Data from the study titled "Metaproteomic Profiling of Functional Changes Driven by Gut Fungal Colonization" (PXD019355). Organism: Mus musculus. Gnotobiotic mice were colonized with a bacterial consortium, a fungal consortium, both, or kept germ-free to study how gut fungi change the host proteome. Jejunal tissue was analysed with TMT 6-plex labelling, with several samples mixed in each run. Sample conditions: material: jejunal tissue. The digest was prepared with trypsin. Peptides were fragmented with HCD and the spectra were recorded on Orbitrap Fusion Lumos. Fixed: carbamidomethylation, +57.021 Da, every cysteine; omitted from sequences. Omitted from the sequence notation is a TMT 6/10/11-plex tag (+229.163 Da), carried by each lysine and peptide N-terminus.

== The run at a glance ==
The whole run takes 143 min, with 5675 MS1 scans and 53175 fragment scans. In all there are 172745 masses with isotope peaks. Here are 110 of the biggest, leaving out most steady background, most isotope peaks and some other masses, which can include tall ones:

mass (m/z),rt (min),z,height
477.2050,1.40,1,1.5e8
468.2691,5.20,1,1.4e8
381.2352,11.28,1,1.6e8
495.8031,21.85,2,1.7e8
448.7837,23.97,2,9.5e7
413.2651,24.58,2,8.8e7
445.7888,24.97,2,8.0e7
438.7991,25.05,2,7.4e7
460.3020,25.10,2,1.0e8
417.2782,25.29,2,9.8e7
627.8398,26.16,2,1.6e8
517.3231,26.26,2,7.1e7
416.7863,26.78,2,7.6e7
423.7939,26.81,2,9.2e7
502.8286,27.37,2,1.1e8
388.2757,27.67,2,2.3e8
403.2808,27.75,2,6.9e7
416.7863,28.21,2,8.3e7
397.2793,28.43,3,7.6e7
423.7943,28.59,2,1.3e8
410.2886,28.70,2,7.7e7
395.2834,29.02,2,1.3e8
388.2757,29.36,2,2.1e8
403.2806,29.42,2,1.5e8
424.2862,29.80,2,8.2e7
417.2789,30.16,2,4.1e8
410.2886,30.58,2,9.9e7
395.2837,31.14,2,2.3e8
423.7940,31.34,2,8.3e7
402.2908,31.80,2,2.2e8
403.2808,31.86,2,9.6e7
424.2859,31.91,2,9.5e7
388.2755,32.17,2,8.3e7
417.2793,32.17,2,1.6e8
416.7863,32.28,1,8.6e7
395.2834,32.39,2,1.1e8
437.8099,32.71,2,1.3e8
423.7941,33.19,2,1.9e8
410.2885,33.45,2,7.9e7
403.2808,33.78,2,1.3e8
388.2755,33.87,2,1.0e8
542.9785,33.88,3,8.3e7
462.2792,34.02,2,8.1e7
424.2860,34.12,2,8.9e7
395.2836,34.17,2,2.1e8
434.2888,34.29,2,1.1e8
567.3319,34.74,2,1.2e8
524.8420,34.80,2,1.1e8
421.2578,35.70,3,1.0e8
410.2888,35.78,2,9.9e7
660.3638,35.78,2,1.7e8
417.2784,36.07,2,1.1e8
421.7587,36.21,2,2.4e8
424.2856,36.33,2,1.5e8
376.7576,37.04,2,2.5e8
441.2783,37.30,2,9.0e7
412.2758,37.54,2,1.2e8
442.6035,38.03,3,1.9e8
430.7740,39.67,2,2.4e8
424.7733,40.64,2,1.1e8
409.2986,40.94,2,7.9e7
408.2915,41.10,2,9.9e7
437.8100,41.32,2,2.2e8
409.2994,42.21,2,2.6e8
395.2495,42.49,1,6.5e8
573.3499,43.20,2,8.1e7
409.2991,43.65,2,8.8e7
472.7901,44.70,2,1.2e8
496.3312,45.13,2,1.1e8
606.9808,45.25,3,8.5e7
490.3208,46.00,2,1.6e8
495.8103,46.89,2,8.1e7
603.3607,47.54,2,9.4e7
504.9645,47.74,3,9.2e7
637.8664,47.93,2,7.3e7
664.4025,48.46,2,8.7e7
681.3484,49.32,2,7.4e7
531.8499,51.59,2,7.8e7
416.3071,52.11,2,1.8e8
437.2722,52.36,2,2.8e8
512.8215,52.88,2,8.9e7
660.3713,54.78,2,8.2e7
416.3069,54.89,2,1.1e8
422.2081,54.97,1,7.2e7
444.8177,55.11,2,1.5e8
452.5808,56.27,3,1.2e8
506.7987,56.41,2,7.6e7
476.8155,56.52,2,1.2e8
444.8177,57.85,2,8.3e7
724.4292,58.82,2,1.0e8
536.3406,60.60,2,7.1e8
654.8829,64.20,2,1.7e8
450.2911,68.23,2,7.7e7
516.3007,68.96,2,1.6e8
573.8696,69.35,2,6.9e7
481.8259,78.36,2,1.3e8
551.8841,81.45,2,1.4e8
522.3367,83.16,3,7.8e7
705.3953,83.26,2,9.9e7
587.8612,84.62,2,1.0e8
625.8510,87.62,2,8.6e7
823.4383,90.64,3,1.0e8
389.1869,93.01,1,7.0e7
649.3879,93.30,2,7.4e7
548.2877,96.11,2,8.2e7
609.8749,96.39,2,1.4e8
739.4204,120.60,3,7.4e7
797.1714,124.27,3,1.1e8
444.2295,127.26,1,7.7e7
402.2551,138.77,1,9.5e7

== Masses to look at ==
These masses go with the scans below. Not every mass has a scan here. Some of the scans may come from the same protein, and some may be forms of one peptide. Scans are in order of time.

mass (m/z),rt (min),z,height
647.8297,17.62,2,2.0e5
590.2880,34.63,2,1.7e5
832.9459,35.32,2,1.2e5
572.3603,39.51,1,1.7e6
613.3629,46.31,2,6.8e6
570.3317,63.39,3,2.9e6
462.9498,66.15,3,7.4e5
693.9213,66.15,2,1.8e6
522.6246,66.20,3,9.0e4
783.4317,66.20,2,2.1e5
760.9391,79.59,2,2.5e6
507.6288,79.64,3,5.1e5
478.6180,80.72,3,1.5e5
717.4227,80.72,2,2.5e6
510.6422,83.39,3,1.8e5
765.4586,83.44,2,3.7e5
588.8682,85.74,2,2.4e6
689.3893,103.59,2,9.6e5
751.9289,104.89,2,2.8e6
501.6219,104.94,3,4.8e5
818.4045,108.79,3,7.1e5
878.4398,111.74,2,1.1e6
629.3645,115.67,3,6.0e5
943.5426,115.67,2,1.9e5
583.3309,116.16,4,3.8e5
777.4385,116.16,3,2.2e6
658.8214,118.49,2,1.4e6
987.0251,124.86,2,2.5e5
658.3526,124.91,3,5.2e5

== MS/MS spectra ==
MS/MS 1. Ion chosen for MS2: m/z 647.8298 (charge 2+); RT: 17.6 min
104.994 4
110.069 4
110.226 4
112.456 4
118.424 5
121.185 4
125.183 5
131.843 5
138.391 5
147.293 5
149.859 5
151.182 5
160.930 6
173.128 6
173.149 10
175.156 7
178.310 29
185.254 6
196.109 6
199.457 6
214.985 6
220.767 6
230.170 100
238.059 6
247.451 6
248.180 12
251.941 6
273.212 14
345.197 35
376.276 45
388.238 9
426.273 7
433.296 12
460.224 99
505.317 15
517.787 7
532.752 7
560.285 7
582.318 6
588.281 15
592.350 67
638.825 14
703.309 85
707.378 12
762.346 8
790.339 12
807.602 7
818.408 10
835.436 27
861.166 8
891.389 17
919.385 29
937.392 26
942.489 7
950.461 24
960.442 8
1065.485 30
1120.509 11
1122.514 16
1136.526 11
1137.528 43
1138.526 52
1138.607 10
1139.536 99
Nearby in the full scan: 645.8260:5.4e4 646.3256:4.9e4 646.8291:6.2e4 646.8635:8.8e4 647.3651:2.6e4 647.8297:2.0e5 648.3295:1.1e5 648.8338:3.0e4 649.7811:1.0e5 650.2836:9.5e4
Identified fragments:
tag ion 230.170
b2 460.224
b4 703.309
y3 592.350
y1 376.276
b1 345.197
b6 919.385
y5 835.436
y6 950.461
a6 891.389
b3 588.281
y2 505.317
parent-H2O(2+) 638.825
y4 707.378
b5 790.339
y5-NH3 818.408
a5 762.346
a3 560.285
Candidate peptides:
#1 DDQDSEK [0.99]
Protein: Heterogeneous nuclear ribonucleoprotein U-like protein 2 (Hnrnpul2, Q00PI9)

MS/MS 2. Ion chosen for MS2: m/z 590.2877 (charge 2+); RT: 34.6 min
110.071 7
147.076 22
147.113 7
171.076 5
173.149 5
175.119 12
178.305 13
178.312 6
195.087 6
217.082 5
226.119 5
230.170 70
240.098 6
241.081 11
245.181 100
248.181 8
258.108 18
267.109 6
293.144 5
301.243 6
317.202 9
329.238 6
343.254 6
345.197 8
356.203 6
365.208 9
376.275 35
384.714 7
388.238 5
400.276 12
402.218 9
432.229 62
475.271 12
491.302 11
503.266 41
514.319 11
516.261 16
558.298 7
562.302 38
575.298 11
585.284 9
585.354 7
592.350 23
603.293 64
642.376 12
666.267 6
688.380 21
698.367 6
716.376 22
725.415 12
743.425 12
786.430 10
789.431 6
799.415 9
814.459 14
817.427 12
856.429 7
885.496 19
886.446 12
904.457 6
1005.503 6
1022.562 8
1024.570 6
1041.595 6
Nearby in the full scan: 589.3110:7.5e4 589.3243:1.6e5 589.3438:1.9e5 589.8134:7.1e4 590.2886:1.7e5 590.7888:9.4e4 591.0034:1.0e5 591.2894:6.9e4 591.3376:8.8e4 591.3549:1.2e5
Identified fragments:
tag ion 230.170
b4 603.293
b5 716.376
y1 147.076
a5 688.380
y2-H2O 258.108
b3 516.261
b7-H2O 886.446
b6 817.427
a4 575.298
b6-H2O 799.415
b4-H2O 585.284
a1 317.202
b2 402.218
b1 345.197
b5-H2O 698.367
a6 789.431
b7 904.457
Candidate peptides:
#1 DGNSLTSEQ [0.99]
Protein: Lysophospholipid acyltransferase 5 (Lpcat3, Q91V01)

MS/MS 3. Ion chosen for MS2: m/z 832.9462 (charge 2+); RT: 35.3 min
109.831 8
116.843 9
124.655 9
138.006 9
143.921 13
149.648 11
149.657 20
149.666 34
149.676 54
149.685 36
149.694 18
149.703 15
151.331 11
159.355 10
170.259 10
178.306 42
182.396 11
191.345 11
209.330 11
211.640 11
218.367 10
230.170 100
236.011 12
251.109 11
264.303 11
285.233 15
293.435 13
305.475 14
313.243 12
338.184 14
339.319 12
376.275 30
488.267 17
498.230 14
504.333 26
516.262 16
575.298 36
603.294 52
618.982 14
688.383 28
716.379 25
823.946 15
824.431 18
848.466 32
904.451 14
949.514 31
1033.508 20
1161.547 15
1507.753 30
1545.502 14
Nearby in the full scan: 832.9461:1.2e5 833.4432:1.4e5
Against scan 2, this peptide measures about 485.32 Da heavier. Recurring here: that scan's b3, b4, b5 and b7.
Identified fragments:
tag ion 230.170
b4 603.294
a4 575.298
y5 848.466
y6 949.514
y1 376.275
a5 688.383
y2 504.333
b5 716.379
b8 1033.508
parent-NH3(2+) 824.431
a3 488.267
b3 516.262
parent-H2O(2+) 823.946
b9 1161.547
b7 904.451
Candidate peptides:
#1 DGNSLTSEQQK [0.99]
Protein: Lysophospholipid acyltransferase 5 (Lpcat3, Q91V01)

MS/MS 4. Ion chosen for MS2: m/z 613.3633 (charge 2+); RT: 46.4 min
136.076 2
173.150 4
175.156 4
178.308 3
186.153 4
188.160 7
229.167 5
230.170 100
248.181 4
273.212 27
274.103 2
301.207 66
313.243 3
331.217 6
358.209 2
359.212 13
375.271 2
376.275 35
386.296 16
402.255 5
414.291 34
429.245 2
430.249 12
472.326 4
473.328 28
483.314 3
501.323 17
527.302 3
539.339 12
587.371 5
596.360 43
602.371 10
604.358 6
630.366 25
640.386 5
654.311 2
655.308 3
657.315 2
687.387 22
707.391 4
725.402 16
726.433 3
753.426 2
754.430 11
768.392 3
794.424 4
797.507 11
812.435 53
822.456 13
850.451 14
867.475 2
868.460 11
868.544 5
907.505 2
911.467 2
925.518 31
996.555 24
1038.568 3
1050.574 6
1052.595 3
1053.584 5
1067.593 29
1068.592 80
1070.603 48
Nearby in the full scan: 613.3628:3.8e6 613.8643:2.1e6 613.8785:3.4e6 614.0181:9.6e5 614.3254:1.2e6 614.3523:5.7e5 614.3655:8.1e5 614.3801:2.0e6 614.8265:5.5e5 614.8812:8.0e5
Identified fragments:
tag ion 230.170
b1 301.207
y5 812.435
y3 596.360
y1 376.275
b2 414.291
y6 925.518
a3 473.328
a1 273.212
b4 630.366
b5 687.387
b3 501.323
a2 386.296
y4 725.402
b6 850.451
a6 822.456
y2 539.339
a4 602.371
parent-H2O(2+) 604.358
y4-H2O 707.391
y5-H2O 794.424
b3-H2O 483.314
int(SEG) 274.103
y6-H2O 907.505
Y immonium 136.076
Candidate peptides:
#1 AISEGYK [0.99]
Protein: Cytidine deaminase (Cda, P56389)

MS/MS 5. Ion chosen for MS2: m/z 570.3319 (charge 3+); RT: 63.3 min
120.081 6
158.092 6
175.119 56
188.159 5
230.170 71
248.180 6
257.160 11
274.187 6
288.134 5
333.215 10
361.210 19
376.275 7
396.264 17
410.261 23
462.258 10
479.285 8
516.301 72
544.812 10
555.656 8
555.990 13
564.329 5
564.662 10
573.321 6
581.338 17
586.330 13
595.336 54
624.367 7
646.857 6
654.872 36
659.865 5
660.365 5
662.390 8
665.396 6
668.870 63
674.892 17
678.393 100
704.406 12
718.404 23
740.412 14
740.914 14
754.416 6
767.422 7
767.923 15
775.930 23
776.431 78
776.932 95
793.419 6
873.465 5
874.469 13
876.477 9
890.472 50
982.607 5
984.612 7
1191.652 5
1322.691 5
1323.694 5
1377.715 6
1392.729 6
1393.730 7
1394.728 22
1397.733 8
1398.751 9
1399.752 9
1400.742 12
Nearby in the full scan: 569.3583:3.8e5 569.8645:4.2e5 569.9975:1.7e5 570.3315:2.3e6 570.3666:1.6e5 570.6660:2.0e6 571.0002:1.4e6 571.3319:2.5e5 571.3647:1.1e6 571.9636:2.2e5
Identified fragments:
y6 678.393
b5(2+) 516.301
tag ion 230.170
b8(2+) 668.870
y1 175.119
b7(2+) 595.336
y8 890.472
b9(2+) 718.404
b3(2+) 410.261
b1 361.210
y10(2+) 674.892
b7-H2O(2+) 586.330
y2-NH3 257.160
b6(2+) 544.812
a1 333.215
parent-NH3(3+) 564.662
b2 462.258
y9(2+) 624.367
F immonium 120.081
y2 274.187
y1-NH3 158.092
y7 793.419
b8-H2O(2+)+i 660.365
parent-H2O(3+) 564.329
b8-H2O(2+) 659.865
Candidate peptides:
#1 MTKPDGTFVVR [0.99]
Protein: Cytidine deaminase (Cda, P56389)

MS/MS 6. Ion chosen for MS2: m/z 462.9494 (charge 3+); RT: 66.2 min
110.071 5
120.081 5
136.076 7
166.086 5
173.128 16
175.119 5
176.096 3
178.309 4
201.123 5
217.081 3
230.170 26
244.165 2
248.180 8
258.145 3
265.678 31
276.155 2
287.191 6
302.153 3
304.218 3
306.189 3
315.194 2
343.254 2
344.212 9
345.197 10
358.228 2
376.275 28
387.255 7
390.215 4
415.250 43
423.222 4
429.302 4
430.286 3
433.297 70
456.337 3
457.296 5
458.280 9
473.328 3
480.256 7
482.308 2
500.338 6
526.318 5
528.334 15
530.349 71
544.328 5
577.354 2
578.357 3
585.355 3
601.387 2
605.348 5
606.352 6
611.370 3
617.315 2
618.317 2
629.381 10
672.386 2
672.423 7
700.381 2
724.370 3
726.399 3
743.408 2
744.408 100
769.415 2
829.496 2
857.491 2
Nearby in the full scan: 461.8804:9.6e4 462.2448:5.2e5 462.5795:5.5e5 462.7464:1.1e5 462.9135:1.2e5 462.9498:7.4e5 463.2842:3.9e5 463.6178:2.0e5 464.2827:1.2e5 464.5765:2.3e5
Identified fragments:
b5 744.408
y3 530.349
y2 433.297
b2 415.250
y3(2+) 265.678
y1 376.275
tag ion 230.170
b3 528.334
b4 629.381
a2 387.255
a3 500.338
b1 287.191
int(TD) 217.081
b5-H2O 726.399
b4-H2O 611.370
a6 829.496
a4 601.387
b6 857.491
Candidate peptides:
#1 GQLTDIPGK [0.99]
Protein: Lysophospholipid acyltransferase 5 (Lpcat3, Q91V01)

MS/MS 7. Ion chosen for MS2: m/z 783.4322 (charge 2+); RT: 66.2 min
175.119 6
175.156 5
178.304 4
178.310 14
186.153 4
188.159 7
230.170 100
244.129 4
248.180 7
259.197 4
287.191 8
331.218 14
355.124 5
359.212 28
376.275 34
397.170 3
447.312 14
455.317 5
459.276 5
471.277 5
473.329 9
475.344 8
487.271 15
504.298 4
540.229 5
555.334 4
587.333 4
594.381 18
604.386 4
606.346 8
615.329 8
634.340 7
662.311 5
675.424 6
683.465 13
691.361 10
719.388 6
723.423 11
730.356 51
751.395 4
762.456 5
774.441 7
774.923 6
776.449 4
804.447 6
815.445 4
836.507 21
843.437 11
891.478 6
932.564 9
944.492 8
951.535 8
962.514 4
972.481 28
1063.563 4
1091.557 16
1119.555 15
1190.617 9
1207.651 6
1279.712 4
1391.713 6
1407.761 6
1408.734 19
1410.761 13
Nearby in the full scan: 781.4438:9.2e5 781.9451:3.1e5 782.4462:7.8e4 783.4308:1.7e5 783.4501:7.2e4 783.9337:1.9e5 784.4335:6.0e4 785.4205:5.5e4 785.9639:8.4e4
Identified fragments:
tag ion 230.170
b4 730.356
y1 376.275
b6 972.481
b1 359.212
y5 836.507
y3 594.381
b7 1119.555
b2 487.271
y2 447.312
a1 331.218
y4 723.423
b5 843.437
y8-NH3 1190.617
b3 615.329
y6 951.535
a6 944.492
parent-NH3(2+) 774.923
y8 1207.651
a2 459.276
a5 815.445
a3 587.333
Candidate peptides:
#1 EQQDLEFAK [0.99]
Protein: 26S proteasome non-ATPase regulatory subunit 3 (Psmd3, P14685)
Probably mixed in: GPSYGLSAEVK [z=2] - b3 471.277, y2 475.344, y3 604.386, b4 634.340, y4 675.424, b5 691.361, y5 762.456, b6 804.447, b7 891.478, y7 932.564, b8 962.514, b9 1091.557, y10 1279.712

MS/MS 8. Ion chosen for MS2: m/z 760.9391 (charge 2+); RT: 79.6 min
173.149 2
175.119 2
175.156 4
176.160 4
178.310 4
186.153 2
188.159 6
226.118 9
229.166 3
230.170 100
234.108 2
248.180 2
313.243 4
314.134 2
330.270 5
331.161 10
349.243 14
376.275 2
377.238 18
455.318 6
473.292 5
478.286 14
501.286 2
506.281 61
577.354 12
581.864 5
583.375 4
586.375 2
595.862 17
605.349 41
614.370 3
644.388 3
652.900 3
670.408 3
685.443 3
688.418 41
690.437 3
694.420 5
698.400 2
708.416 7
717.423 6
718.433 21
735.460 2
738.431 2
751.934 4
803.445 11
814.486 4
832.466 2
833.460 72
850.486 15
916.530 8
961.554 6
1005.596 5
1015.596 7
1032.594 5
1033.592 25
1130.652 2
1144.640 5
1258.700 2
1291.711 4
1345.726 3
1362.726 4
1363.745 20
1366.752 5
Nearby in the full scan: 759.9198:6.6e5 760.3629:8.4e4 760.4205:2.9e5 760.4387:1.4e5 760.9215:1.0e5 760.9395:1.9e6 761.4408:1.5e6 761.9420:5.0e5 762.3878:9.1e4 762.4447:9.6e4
Identified fragments:
tag ion 230.170
b5 833.460
b2 506.281
b3 605.349
y4 688.418
b4 718.433
b1 377.238
b6(2+) 595.862
a1 349.243
a2 478.286
a3 577.354
y5 803.445
y3 331.161
int(PQ) 226.118
y6 916.530
y7 1015.596
b8(2+) 708.416
int(KP) 455.318
int(DK) 473.292
y8 1144.640
int(KPQ) 583.375
parent-H2O(2+) 751.934
a4 690.437
b7(2+) 644.388
int(VIDK) 685.443
y4-H2O 670.408
int(IDK) 586.375
y3-NH3 314.134
int(DKPQ) 698.400
y2 234.108
Candidate peptides:
#1 FEVIDKPQS [0.99]
Protein: ATP synthase peripheral stalk subunit F6, mitochondrial (Atp5pf, P97450)

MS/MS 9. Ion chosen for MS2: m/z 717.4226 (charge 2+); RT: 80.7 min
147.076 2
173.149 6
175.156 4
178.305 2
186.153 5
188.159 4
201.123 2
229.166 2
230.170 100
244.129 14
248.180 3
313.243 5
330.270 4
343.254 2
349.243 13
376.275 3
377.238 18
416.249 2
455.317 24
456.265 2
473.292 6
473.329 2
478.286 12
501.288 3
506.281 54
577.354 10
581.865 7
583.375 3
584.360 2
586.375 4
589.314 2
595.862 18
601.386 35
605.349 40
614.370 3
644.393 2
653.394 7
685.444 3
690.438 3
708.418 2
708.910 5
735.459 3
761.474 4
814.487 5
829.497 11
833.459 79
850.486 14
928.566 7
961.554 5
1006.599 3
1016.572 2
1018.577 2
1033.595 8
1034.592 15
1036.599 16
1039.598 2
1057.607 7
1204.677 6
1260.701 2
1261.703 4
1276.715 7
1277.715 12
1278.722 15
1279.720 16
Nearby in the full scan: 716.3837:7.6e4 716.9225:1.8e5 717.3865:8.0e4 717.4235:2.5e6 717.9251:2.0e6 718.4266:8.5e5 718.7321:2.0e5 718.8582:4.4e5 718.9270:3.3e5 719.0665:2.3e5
Against scan 8, this peptide measures about 87.03 Da lighter. The peaks in common include scan 8's b1, b2, b3, b5, b6(2+) and b7(2+). Moved by the same mass: that scan's y2 to 147.076 (y1 here), y3 to 244.129 (y2 here), y4 to 601.386 (y3 here), y6 to 829.497 (y5 here), y7 to 928.566 (y6 here).
Identified fragments:
tag ion 230.170
b5 833.459
b2 506.281
b3 605.349
y3 601.386
int(KP) 455.317
b1 377.238
b6(2+) 595.862
y2 244.129
a1 349.243
a2 478.286
y5 829.497
a3 577.354
y6 928.566
y7 1057.607
int(DK) 473.292
parent-NH3(2+) 708.910
int(IDK) 586.375
y3-H2O 583.375
int(VIDK) 685.444
b7(2+) 644.393
y7-H2O 1039.598
parent-H2O(2+) 708.418
y1 147.076
y3-NH3 584.360
Candidate peptides:
#1 FEVIDKPQ [0.99]
Protein: ATP synthase peripheral stalk subunit F6, mitochondrial (Atp5pf, P97450)

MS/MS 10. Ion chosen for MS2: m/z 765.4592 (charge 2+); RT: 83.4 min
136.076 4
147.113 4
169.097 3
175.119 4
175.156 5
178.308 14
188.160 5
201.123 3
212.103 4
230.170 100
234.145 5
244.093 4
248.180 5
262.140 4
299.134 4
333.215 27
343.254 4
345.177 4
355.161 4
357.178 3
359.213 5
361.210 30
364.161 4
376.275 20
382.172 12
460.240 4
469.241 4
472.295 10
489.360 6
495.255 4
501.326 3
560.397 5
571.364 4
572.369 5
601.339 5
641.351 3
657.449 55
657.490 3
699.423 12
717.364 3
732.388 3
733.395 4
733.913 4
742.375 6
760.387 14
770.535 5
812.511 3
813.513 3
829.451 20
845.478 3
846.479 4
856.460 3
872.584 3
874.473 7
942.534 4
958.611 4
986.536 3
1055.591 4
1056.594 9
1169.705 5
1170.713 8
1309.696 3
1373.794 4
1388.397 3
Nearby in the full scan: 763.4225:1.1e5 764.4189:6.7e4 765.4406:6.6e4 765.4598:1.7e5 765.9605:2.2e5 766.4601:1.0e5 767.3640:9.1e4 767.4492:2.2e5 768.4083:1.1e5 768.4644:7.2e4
Identified fragments:
tag ion 230.170
y4 657.449
b1 361.210
a1 333.215
y1 376.275
b5 760.387
y2 489.360
b5-H2O 742.375
y3 560.397
y9 1169.705
y5 770.535
int(PNS) 299.134
y7 958.611
a5 732.388
Candidate peptides:
#1 MPNSTIPALK [0.99]
Protein: Lysophospholipid acyltransferase 5 (Lpcat3, Q91V01)

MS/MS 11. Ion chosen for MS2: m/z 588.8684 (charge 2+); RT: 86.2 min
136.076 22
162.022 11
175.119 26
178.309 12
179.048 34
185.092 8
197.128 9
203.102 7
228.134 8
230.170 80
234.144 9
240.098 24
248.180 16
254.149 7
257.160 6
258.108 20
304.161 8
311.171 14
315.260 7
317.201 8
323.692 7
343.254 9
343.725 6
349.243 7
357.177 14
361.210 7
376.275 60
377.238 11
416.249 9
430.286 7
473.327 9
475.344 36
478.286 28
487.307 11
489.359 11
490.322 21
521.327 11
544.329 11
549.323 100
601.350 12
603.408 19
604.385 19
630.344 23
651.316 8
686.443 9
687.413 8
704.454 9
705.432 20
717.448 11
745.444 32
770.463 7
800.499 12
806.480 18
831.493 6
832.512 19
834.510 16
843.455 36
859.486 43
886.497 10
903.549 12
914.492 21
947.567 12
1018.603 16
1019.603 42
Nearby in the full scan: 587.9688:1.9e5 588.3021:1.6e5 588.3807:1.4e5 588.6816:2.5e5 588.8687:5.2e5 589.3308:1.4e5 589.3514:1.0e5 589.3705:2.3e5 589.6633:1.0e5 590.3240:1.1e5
Identified fragments:
tag ion 230.170
y1 175.119
b2 490.322
b5 832.512
b3 603.408
y7 800.499
b6 903.549
b1 377.238
b4 704.454
b4-H2O 686.443
y6 687.413
a1 349.243
y2-NH3 257.160
Candidate peptides:
#1 FLLTQAVR [0.90]
Protein: 26S proteasome non-ATPase regulatory subunit 3 (Psmd3, P14685)

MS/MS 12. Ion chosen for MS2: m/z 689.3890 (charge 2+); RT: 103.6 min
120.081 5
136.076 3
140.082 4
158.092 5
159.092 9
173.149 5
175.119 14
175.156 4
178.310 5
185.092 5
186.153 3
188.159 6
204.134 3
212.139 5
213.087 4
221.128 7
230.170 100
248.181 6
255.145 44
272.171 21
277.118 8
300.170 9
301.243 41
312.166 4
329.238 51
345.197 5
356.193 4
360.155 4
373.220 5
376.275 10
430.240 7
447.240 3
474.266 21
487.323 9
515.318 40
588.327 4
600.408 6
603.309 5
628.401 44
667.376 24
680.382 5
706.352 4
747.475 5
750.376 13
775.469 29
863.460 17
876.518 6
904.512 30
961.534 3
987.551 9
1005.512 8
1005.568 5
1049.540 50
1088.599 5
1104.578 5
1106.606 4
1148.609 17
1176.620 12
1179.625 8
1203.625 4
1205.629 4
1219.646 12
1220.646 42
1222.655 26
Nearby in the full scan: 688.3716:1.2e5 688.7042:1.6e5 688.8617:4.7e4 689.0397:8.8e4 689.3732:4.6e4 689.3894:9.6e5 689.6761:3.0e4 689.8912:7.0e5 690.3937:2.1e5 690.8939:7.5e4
Identified fragments:
tag ion 230.170
b1 329.238
y8 1049.540
y2-NH3 255.145
b3 628.401
a1 301.243
b2 515.318
b5 904.512
b4 775.469
y4 474.266
y2 272.171
y7 863.460
y1 175.119
y6 750.376
a2 487.323
int(WL) 300.170
b6-H2O 987.551
W immonium 159.092
int(FE) 277.118
a3 600.408
a5 876.518
F immonium 120.081
y5 603.309
y3 373.220
a4 747.475
b6 1005.568
b7-H2O 1088.599
y1-NH3 158.092
parent-H2O(2+) 680.382
y3-NH3 356.193
b7 1106.606
int(WLF) 447.240
Candidate peptides:
#1 VWLFETTPR [0.99]
Protein: Lysophospholipid acyltransferase 5 (Lpcat3, Q91V01)

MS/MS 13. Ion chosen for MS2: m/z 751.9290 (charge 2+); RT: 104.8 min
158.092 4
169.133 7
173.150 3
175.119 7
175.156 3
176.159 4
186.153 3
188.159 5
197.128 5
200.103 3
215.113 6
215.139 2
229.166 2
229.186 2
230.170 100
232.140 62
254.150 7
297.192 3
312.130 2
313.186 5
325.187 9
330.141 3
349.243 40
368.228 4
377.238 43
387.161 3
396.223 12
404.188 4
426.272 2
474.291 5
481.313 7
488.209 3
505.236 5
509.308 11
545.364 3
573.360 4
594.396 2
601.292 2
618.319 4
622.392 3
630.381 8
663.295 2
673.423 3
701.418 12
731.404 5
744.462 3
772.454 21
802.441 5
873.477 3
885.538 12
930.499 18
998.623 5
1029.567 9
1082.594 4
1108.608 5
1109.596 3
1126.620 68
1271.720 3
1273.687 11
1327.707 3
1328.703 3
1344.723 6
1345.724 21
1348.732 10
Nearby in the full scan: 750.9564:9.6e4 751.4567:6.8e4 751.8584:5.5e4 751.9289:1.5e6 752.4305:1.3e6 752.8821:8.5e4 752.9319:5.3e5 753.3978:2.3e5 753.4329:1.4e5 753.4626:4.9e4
Identified fragments:
tag ion 230.170
y12 1126.620
y2 232.140
b1 377.238
a1 349.243
b6 772.454
y10 930.499
int(PVGAA) 396.223
b5 701.418
b7 885.538
int(PVGAAL) 509.308
y11 1029.567
int(PVGA) 325.187
b4 630.381
y1 175.119
int(PVG) 254.150
int(PV-CO) 169.133
y2-NH3 215.113
int(PV) 197.128
y12-H2O 1108.608
b2 474.291
y5 505.236
y8 802.441
int(GAAL) 313.186
y7 731.404
b8 998.623
y6 618.319
b3 573.360
y1-NH3 158.092
y4 404.188
y12-NH3 1109.596
a5 673.423
y9 873.477
a3 545.364
y5-NH3 488.209
b11 1271.720
int(GAA) 200.103
y3-NH3 330.141
a6 744.462
y4-NH3 387.161
int(LT) 215.139
y6-NH3 601.292
Candidate peptides:
#1 FPVGAALLTGDGR [0.99]
Protein: Cytidine deaminase (Cda, P56389)

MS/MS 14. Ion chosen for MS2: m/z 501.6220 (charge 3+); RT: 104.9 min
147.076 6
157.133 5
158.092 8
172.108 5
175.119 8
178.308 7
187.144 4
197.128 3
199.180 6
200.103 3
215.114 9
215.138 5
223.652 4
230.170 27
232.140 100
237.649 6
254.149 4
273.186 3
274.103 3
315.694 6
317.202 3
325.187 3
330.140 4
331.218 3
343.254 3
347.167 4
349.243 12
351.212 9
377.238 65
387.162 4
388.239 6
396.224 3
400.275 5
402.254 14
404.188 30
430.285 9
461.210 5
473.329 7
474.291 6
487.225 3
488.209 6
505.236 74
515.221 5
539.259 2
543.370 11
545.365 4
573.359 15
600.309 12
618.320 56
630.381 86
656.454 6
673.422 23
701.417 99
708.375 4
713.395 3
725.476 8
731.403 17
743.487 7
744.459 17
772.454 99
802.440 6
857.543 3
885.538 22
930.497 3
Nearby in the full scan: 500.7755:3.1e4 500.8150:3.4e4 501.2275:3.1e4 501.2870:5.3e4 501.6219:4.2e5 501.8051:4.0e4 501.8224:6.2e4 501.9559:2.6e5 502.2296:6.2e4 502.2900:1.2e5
The same neutral mass as scan 13, in a different charge state and at about the same time. Shared peaks include that scan's y1, y2, y4, y5, y6, y7, y8 and y10.
Identified fragments:
y2 232.140
b6 772.454
b5 701.417
b4 630.381
y5 505.236
b1 377.238
y6 618.320
y4 404.188
tag ion 230.170
a5 673.422
b7 885.538
y7 731.403
a6 744.459
b3 573.359
a1 349.243
y6-H2O 600.309
y2-NH3 215.114
y1 175.119
y1-NH3 158.092
b2 474.291
y5-NH3 488.209
y8 802.440
int(LT) 215.138
y3-NH3 330.140
a3 545.365
y4-NH3 387.162
int(PVG) 254.149
y3 347.167
int(LT-CO) 187.144
a7 857.543
int(PVGA) 325.187
y5-H2O 487.225
int(PV) 197.128
y7-H2O 713.395
y10 930.497
int(TGD) 274.103
int(GAA) 200.103
int(PVGAA) 396.224
Candidate peptides:
#1 FPVGAALLTGDGR [0.99]
Protein: Cytidine deaminase (Cda, P56389)

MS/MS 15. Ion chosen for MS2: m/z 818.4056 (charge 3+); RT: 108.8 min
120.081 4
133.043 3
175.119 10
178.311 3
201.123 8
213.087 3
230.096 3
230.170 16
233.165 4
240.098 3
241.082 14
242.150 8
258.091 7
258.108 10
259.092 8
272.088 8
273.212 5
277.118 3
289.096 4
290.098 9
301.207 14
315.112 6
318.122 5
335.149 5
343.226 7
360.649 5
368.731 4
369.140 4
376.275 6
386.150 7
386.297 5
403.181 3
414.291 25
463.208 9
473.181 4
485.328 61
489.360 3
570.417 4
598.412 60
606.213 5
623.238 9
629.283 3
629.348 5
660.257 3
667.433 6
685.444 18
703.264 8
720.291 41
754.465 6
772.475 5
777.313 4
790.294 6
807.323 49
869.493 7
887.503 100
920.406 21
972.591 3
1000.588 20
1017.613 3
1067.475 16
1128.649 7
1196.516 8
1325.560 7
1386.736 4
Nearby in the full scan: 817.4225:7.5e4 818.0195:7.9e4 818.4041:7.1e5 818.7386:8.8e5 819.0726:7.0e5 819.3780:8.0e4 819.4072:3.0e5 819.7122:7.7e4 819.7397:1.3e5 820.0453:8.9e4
Identified fragments:
b7 887.503
b3 485.328
b4 598.412
y7 807.323
y6 720.291
b2 414.291
y8 920.406
b8 1000.588
b5 685.444
tag ion 230.170
y9 1067.475
b1 301.207
int(EE-H2O) 241.082
int(QE) 258.108
y1 175.119
y4 463.208
y5 623.238
int(SSD) 290.098
y6-NH3 703.264
int(EE) 259.092
int(SSD-H2O) 272.088
y10 1196.516
int(LQ) 242.150
int(IS) 201.123
int(PCGA) 386.150
b7-H2O 869.493
int(PC) 258.091
b9 1128.649
y11 1325.560
b6-H2O 754.465
b5-H2O 667.433
int(PCG) 315.112
y7-NH3 790.294
y6(2+) 360.649
y2-NH3 318.122
b6 772.475
y5-NH3 606.213
a2 386.297
y2 335.149
a1 273.212
F immonium 120.081
a4 570.417
b11 1386.736
int(CGA) 289.096
int(QE-H2O) 240.098
int(ISSD) 403.181
int(PC-CO) 230.096
a8 972.591
C(cam) immonium 133.043
int(EF) 277.118
Candidate peptides:
#1 AIAISSDLQEEFISPCGACR [0.99]
Protein: Cytidine deaminase (Cda, P56389)

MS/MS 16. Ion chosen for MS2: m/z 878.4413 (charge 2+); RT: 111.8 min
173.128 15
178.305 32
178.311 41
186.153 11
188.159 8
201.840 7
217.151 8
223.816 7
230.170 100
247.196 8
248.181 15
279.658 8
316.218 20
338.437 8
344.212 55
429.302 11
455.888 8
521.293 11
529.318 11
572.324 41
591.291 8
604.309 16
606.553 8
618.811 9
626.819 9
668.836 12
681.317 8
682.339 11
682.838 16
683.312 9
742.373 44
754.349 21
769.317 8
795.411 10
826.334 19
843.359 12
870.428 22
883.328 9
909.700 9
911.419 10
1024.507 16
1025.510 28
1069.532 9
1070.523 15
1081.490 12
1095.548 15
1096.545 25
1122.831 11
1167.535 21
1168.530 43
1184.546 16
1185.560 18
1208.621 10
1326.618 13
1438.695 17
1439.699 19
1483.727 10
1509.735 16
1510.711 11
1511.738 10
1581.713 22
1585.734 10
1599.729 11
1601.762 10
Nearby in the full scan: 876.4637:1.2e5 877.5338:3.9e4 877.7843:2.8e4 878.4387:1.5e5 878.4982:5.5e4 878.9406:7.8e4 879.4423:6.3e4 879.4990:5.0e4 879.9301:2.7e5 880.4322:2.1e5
Identified fragments: none
Candidate peptides: no reliable match

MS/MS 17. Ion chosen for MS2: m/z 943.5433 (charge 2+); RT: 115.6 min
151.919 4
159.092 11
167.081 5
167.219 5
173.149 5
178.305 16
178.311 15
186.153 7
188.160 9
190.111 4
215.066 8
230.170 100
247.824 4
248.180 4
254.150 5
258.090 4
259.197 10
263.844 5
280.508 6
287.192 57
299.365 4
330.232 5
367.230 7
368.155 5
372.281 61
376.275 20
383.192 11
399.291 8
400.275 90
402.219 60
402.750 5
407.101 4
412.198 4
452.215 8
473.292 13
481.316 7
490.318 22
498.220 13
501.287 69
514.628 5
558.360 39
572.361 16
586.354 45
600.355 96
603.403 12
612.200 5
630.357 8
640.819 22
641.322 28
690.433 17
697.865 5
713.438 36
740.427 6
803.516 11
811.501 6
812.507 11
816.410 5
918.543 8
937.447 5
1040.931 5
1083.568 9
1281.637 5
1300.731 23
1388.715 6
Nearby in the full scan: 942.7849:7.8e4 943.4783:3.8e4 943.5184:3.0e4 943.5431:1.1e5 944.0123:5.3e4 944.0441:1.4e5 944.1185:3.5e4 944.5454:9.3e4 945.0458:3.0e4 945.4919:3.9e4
Identified fragments:
tag ion 230.170
b2 400.275
a2 372.281
b1 287.192
b3 586.354
a3 558.360
y10 1300.731
y2 490.318
y1 376.275
y4 690.433
int(PGVED) 498.220
y2-NH3 473.292
y3 603.403
y5 803.516
int(PGVE) 383.192
W immonium 159.092
a1 259.197
b8 1083.568
y6 918.543
b5 740.427
int(PGV) 254.150
Candidate peptides:
#1 GLWPGVEDLSLNK [0.99]
Protein: Lysophospholipid acyltransferase 5 (Lpcat3, Q91V01)

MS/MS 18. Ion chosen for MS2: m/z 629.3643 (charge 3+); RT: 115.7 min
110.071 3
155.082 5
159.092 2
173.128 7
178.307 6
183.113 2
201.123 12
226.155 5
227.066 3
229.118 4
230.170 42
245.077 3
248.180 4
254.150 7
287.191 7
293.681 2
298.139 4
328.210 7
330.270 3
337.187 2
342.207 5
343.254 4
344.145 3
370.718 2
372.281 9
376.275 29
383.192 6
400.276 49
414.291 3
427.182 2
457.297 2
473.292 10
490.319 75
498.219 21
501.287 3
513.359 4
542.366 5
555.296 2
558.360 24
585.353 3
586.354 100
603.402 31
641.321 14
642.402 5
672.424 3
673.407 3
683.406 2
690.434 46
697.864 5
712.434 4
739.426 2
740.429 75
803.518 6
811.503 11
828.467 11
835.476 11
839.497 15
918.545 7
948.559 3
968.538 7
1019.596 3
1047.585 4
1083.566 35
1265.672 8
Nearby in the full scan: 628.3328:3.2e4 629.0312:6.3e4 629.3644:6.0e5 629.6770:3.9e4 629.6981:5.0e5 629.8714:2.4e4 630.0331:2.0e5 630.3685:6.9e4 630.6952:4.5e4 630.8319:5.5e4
The same neutral mass as scan 17, in a different charge state and at about the same time. Recurring here: that scan's b5, b8, y1, y2, y3, y4, y5 and y6.
Identified fragments:
b3 586.354
y2 490.319
b5 740.429
b2 400.276
y4 690.434
tag ion 230.170
b8 1083.566
y3 603.402
y1 376.275
a3 558.360
int(PGVED) 498.219
b6 839.497
int(LS) 201.123
a6 811.503
y2-NH3 473.292
a2 372.281
b10-H2O 1265.672
b7 968.538
int(LS-CO) 173.128
y6 918.545
b1 287.191
int(PGV) 254.150
int(PGVE) 383.192
y5 803.518
int(PG) 155.082
int(VE) 229.118
y7 1047.585
a5 712.434
int(ED) 245.077
y4-H2O 672.424
int(ED-H2O) 227.066
y4-NH3 673.407
int(VED) 344.145
W immonium 159.092
int(LS-H2O) 183.113
b4 683.406
Candidate peptides:
#1 GLWPGVEDLSLNK [0.99]
Protein: Lysophospholipid acyltransferase 5 (Lpcat3, Q91V01)

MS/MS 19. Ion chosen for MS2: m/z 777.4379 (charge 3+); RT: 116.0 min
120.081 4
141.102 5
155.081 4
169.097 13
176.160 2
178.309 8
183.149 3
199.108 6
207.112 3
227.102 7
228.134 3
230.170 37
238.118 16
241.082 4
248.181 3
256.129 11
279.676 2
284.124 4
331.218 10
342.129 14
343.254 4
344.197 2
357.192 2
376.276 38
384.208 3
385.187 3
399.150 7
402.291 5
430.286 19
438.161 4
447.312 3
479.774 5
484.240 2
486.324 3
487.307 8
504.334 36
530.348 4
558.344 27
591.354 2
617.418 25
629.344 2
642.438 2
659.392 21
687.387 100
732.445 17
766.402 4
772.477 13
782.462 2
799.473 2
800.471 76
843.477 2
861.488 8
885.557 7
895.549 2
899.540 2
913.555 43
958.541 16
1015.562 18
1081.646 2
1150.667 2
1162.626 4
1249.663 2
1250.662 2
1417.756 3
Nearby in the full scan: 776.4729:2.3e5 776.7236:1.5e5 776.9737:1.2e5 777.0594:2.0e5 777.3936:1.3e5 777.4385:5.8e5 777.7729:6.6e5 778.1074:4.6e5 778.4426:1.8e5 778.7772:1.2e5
Identified fragments:
b4 687.387
b5 800.471
b6 913.555
y1 376.276
tag ion 230.170
y2 504.334
b3 558.344
y3 617.418
a4 659.392
b2 430.286
y7 1015.562
y4 732.445
int(PAS-H2O) 238.118
y6 958.541
int(PED) 342.129
a5 772.477
int(PA) 169.097
int(PAS) 256.129
b1 331.218
y5 861.488
y2-NH3 487.307
int(PE) 227.102
int(GPED) 399.150
a6 885.557
int(PE-CO) 199.108
int(PA-CO) 141.102
a2 402.291
y6(2+) 479.774
a3 530.348
F immonium 120.081
y8 1162.626
int(GP) 155.081
int(GPE) 284.124
y2-H2O 486.324
y11 1417.756
int(VQ) 228.134
b5-H2O 782.462
y9+i 1250.662
y9 1249.663
b8 1081.646
b9-H2O 1150.667
y5-H2O 843.477
b6-H2O 895.549
Candidate peptides:
#1 TVQELLPASFGPEDLQK [0.99]
Protein: Cytidine deaminase (Cda, P56389)

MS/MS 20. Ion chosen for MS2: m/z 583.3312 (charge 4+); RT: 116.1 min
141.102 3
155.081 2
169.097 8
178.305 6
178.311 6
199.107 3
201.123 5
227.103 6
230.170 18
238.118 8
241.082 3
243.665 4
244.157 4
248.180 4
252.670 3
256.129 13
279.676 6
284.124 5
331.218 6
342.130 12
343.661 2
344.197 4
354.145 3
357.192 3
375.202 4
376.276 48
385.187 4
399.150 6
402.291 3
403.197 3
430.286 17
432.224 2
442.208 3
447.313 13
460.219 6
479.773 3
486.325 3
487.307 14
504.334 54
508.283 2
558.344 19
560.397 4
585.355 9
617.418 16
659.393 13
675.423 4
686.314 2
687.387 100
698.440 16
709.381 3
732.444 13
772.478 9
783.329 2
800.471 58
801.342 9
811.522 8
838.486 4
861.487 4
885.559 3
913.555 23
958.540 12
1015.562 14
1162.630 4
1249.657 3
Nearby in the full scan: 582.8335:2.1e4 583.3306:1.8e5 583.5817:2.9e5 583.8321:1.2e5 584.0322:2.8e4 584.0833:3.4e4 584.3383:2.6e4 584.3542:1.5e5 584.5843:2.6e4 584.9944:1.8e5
The same neutral mass as scan 19, in a different charge state and at about the same time. Shared peaks include that scan's y3, y4, y5, y6, y6(2+), y7, y8 and y9.
Identified fragments:
b4 687.387
b5 800.471
y2 504.334
y1 376.276
b6 913.555
b3 558.344
tag ion 230.170
b2 430.286
y3 617.418
y2-NH3 487.307
y7 1015.562
y4 732.444
int(PAS) 256.129
a4 659.393
y6 958.540
int(PED) 342.130
a5 772.478
int(PAS-H2O) 238.118
int(PA) 169.097
b1 331.218
int(GPED) 399.150
int(PE) 227.103
int(PASFG) 460.219
int(GPE) 284.124
y2-NH3(2+) 244.157
y8 1162.630
y5 861.487
int(PA-CO) 141.102
a6 885.559
int(PASF) 403.197
y9 1249.657
y2-H2O 486.325
y6(2+) 479.773
y11(2+) 709.381
int(PE-CO) 199.107
a2 402.291
y2(2+) 252.670
y7(2+) 508.283
int(GP) 155.081
Candidate peptides:
#1 TVQELLPASFGPEDLQK [0.99]
Protein: Cytidine deaminase (Cda, P56389)
Probably mixed in: GAVGALLVYDIAK [z=3] - y2 447.313, y3 560.397, b5 585.355, y4 675.423, b6 698.440, b7 811.522, y5 838.486

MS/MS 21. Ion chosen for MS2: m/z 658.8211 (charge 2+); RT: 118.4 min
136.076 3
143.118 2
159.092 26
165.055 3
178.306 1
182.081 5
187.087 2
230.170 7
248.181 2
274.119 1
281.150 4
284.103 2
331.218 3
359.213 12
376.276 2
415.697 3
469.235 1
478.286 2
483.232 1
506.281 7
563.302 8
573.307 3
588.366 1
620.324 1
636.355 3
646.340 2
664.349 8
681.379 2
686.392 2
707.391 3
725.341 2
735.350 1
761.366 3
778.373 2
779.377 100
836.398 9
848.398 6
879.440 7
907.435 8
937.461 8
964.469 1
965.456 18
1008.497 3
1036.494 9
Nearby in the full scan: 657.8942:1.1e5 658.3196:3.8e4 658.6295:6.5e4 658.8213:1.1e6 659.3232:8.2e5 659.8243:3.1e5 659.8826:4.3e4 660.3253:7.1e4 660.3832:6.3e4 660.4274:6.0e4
Identified fragments:
b5 779.377
W immonium 159.092
b6 965.456
b1 359.213
b7 1036.494
a6 937.461
b4 664.349
b3 563.302
tag ion 230.170
b2 506.281
y1 182.081
y2 281.150
b5-H2O 761.366
Y immonium 136.076
a4 636.355
a1 331.218
a7 1008.497
b4-H2O 646.340
a2 478.286
Candidate peptides:
#1 EFGTDWAVY [0.99]
Protein: Cytidine deaminase (Cda, P56389)

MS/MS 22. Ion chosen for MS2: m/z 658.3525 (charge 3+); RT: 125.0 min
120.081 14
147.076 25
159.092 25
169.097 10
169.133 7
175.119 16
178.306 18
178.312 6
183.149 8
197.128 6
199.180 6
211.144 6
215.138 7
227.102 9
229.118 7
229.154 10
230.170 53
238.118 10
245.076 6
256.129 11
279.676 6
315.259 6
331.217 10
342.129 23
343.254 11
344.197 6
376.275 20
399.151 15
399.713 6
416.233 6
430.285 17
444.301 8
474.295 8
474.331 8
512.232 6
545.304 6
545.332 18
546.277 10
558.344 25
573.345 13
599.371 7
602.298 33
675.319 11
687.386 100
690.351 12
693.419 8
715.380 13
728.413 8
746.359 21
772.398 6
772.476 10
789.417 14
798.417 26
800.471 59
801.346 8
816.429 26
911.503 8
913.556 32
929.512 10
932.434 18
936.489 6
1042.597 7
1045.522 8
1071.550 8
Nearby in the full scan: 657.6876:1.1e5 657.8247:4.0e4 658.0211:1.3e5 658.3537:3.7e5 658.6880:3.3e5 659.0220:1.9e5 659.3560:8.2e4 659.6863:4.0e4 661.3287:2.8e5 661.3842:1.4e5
Relative to scan 19, this peptide measures about 357.26 Da lighter. The peaks in common include scan 19's b1, b2, b3, b4, b5 and b6. Moved by the same mass: scan 19's y2 to 147.076 (y1 here).
Identified fragments:
b4 687.386
b5 800.471
tag ion 230.170
b6 913.556
b3 558.344
y1 147.076
int(PED) 342.129
b2 430.285
int(GPED) 399.151
F immonium 120.081
int(PAS) 256.129
a5 772.476
int(PAS-H2O) 238.118
b1 331.217
Candidate peptides:
#1 TVQELLPASFGPEDLQ [0.90]
Protein: Cytidine deaminase (Cda, P56389)

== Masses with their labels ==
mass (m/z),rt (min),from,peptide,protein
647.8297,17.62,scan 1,DDQDSEK,Hnrnpul2
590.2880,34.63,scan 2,DGNSLTSEQ,Lpcat3
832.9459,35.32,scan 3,DGNSLTSEQQK,Lpcat3
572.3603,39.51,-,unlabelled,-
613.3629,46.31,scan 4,AISEGYK,Cda
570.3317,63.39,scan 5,MTKPDGTFVVR,Cda
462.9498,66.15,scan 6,GQLTDIPGK,Lpcat3
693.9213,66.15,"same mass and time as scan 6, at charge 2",GQLTDIPGK,Lpcat3
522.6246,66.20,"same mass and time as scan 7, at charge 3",EQQDLEFAK,Psmd3
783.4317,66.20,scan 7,EQQDLEFAK,Psmd3
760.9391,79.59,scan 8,FEVIDKPQS,Atp5pf
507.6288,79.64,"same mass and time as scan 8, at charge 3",FEVIDKPQS,Atp5pf
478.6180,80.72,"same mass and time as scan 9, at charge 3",FEVIDKPQ,Atp5pf
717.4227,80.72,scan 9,FEVIDKPQ,Atp5pf
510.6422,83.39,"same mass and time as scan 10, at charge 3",MPNSTIPALK,Lpcat3
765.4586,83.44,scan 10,MPNSTIPALK,Lpcat3
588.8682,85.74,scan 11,FLLTQAVR,Psmd3
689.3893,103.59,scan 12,VWLFETTPR,Lpcat3
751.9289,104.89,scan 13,FPVGAALLTGDGR,Cda
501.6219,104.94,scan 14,FPVGAALLTGDGR,Cda
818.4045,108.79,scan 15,AIAISSDLQEEFISPCGACR,Cda
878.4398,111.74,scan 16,unlabelled,-
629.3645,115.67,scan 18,GLWPGVEDLSLNK,Lpcat3
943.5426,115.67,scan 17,GLWPGVEDLSLNK,Lpcat3
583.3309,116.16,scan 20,TVQELLPASFGPEDLQK,Cda
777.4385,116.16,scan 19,TVQELLPASFGPEDLQK,Cda
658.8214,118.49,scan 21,EFGTDWAVY,Cda
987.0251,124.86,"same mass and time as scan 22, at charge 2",TVQELLPASFGPEDLQ,Cda
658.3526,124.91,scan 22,TVQELLPASFGPEDLQ,Cda

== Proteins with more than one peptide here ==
- Scans 2, 3, 6, 10, 12, 17 and 18: 6 peptides of Lysophospholipid acyltransferase 5 (Lpcat3, Q91V01). These scans cover residues 18-30, 165-175, 214-232 and 321-329 of its 487 residues.
- Scans 4, 5, 13, 14, 15, 19, 20, 21 and 22: 7 peptides of Cytidine deaminase (Cda, P56389). These scans cover residues 36-48, 74-80, 84-103 and 108-144 of its 146 residues.
- Scans 7 and 11: 2 peptides of 26S proteasome non-ATPase regulatory subunit 3 (Psmd3, P14685). These scans cover residues 357-364 and 511-519 of its 530 residues.
- Scans 8 and 9: 2 peptides of ATP synthase peripheral stalk subunit F6, mitochondrial (Atp5pf, P97450). These scans cover residues 100-108 of its 108 residues.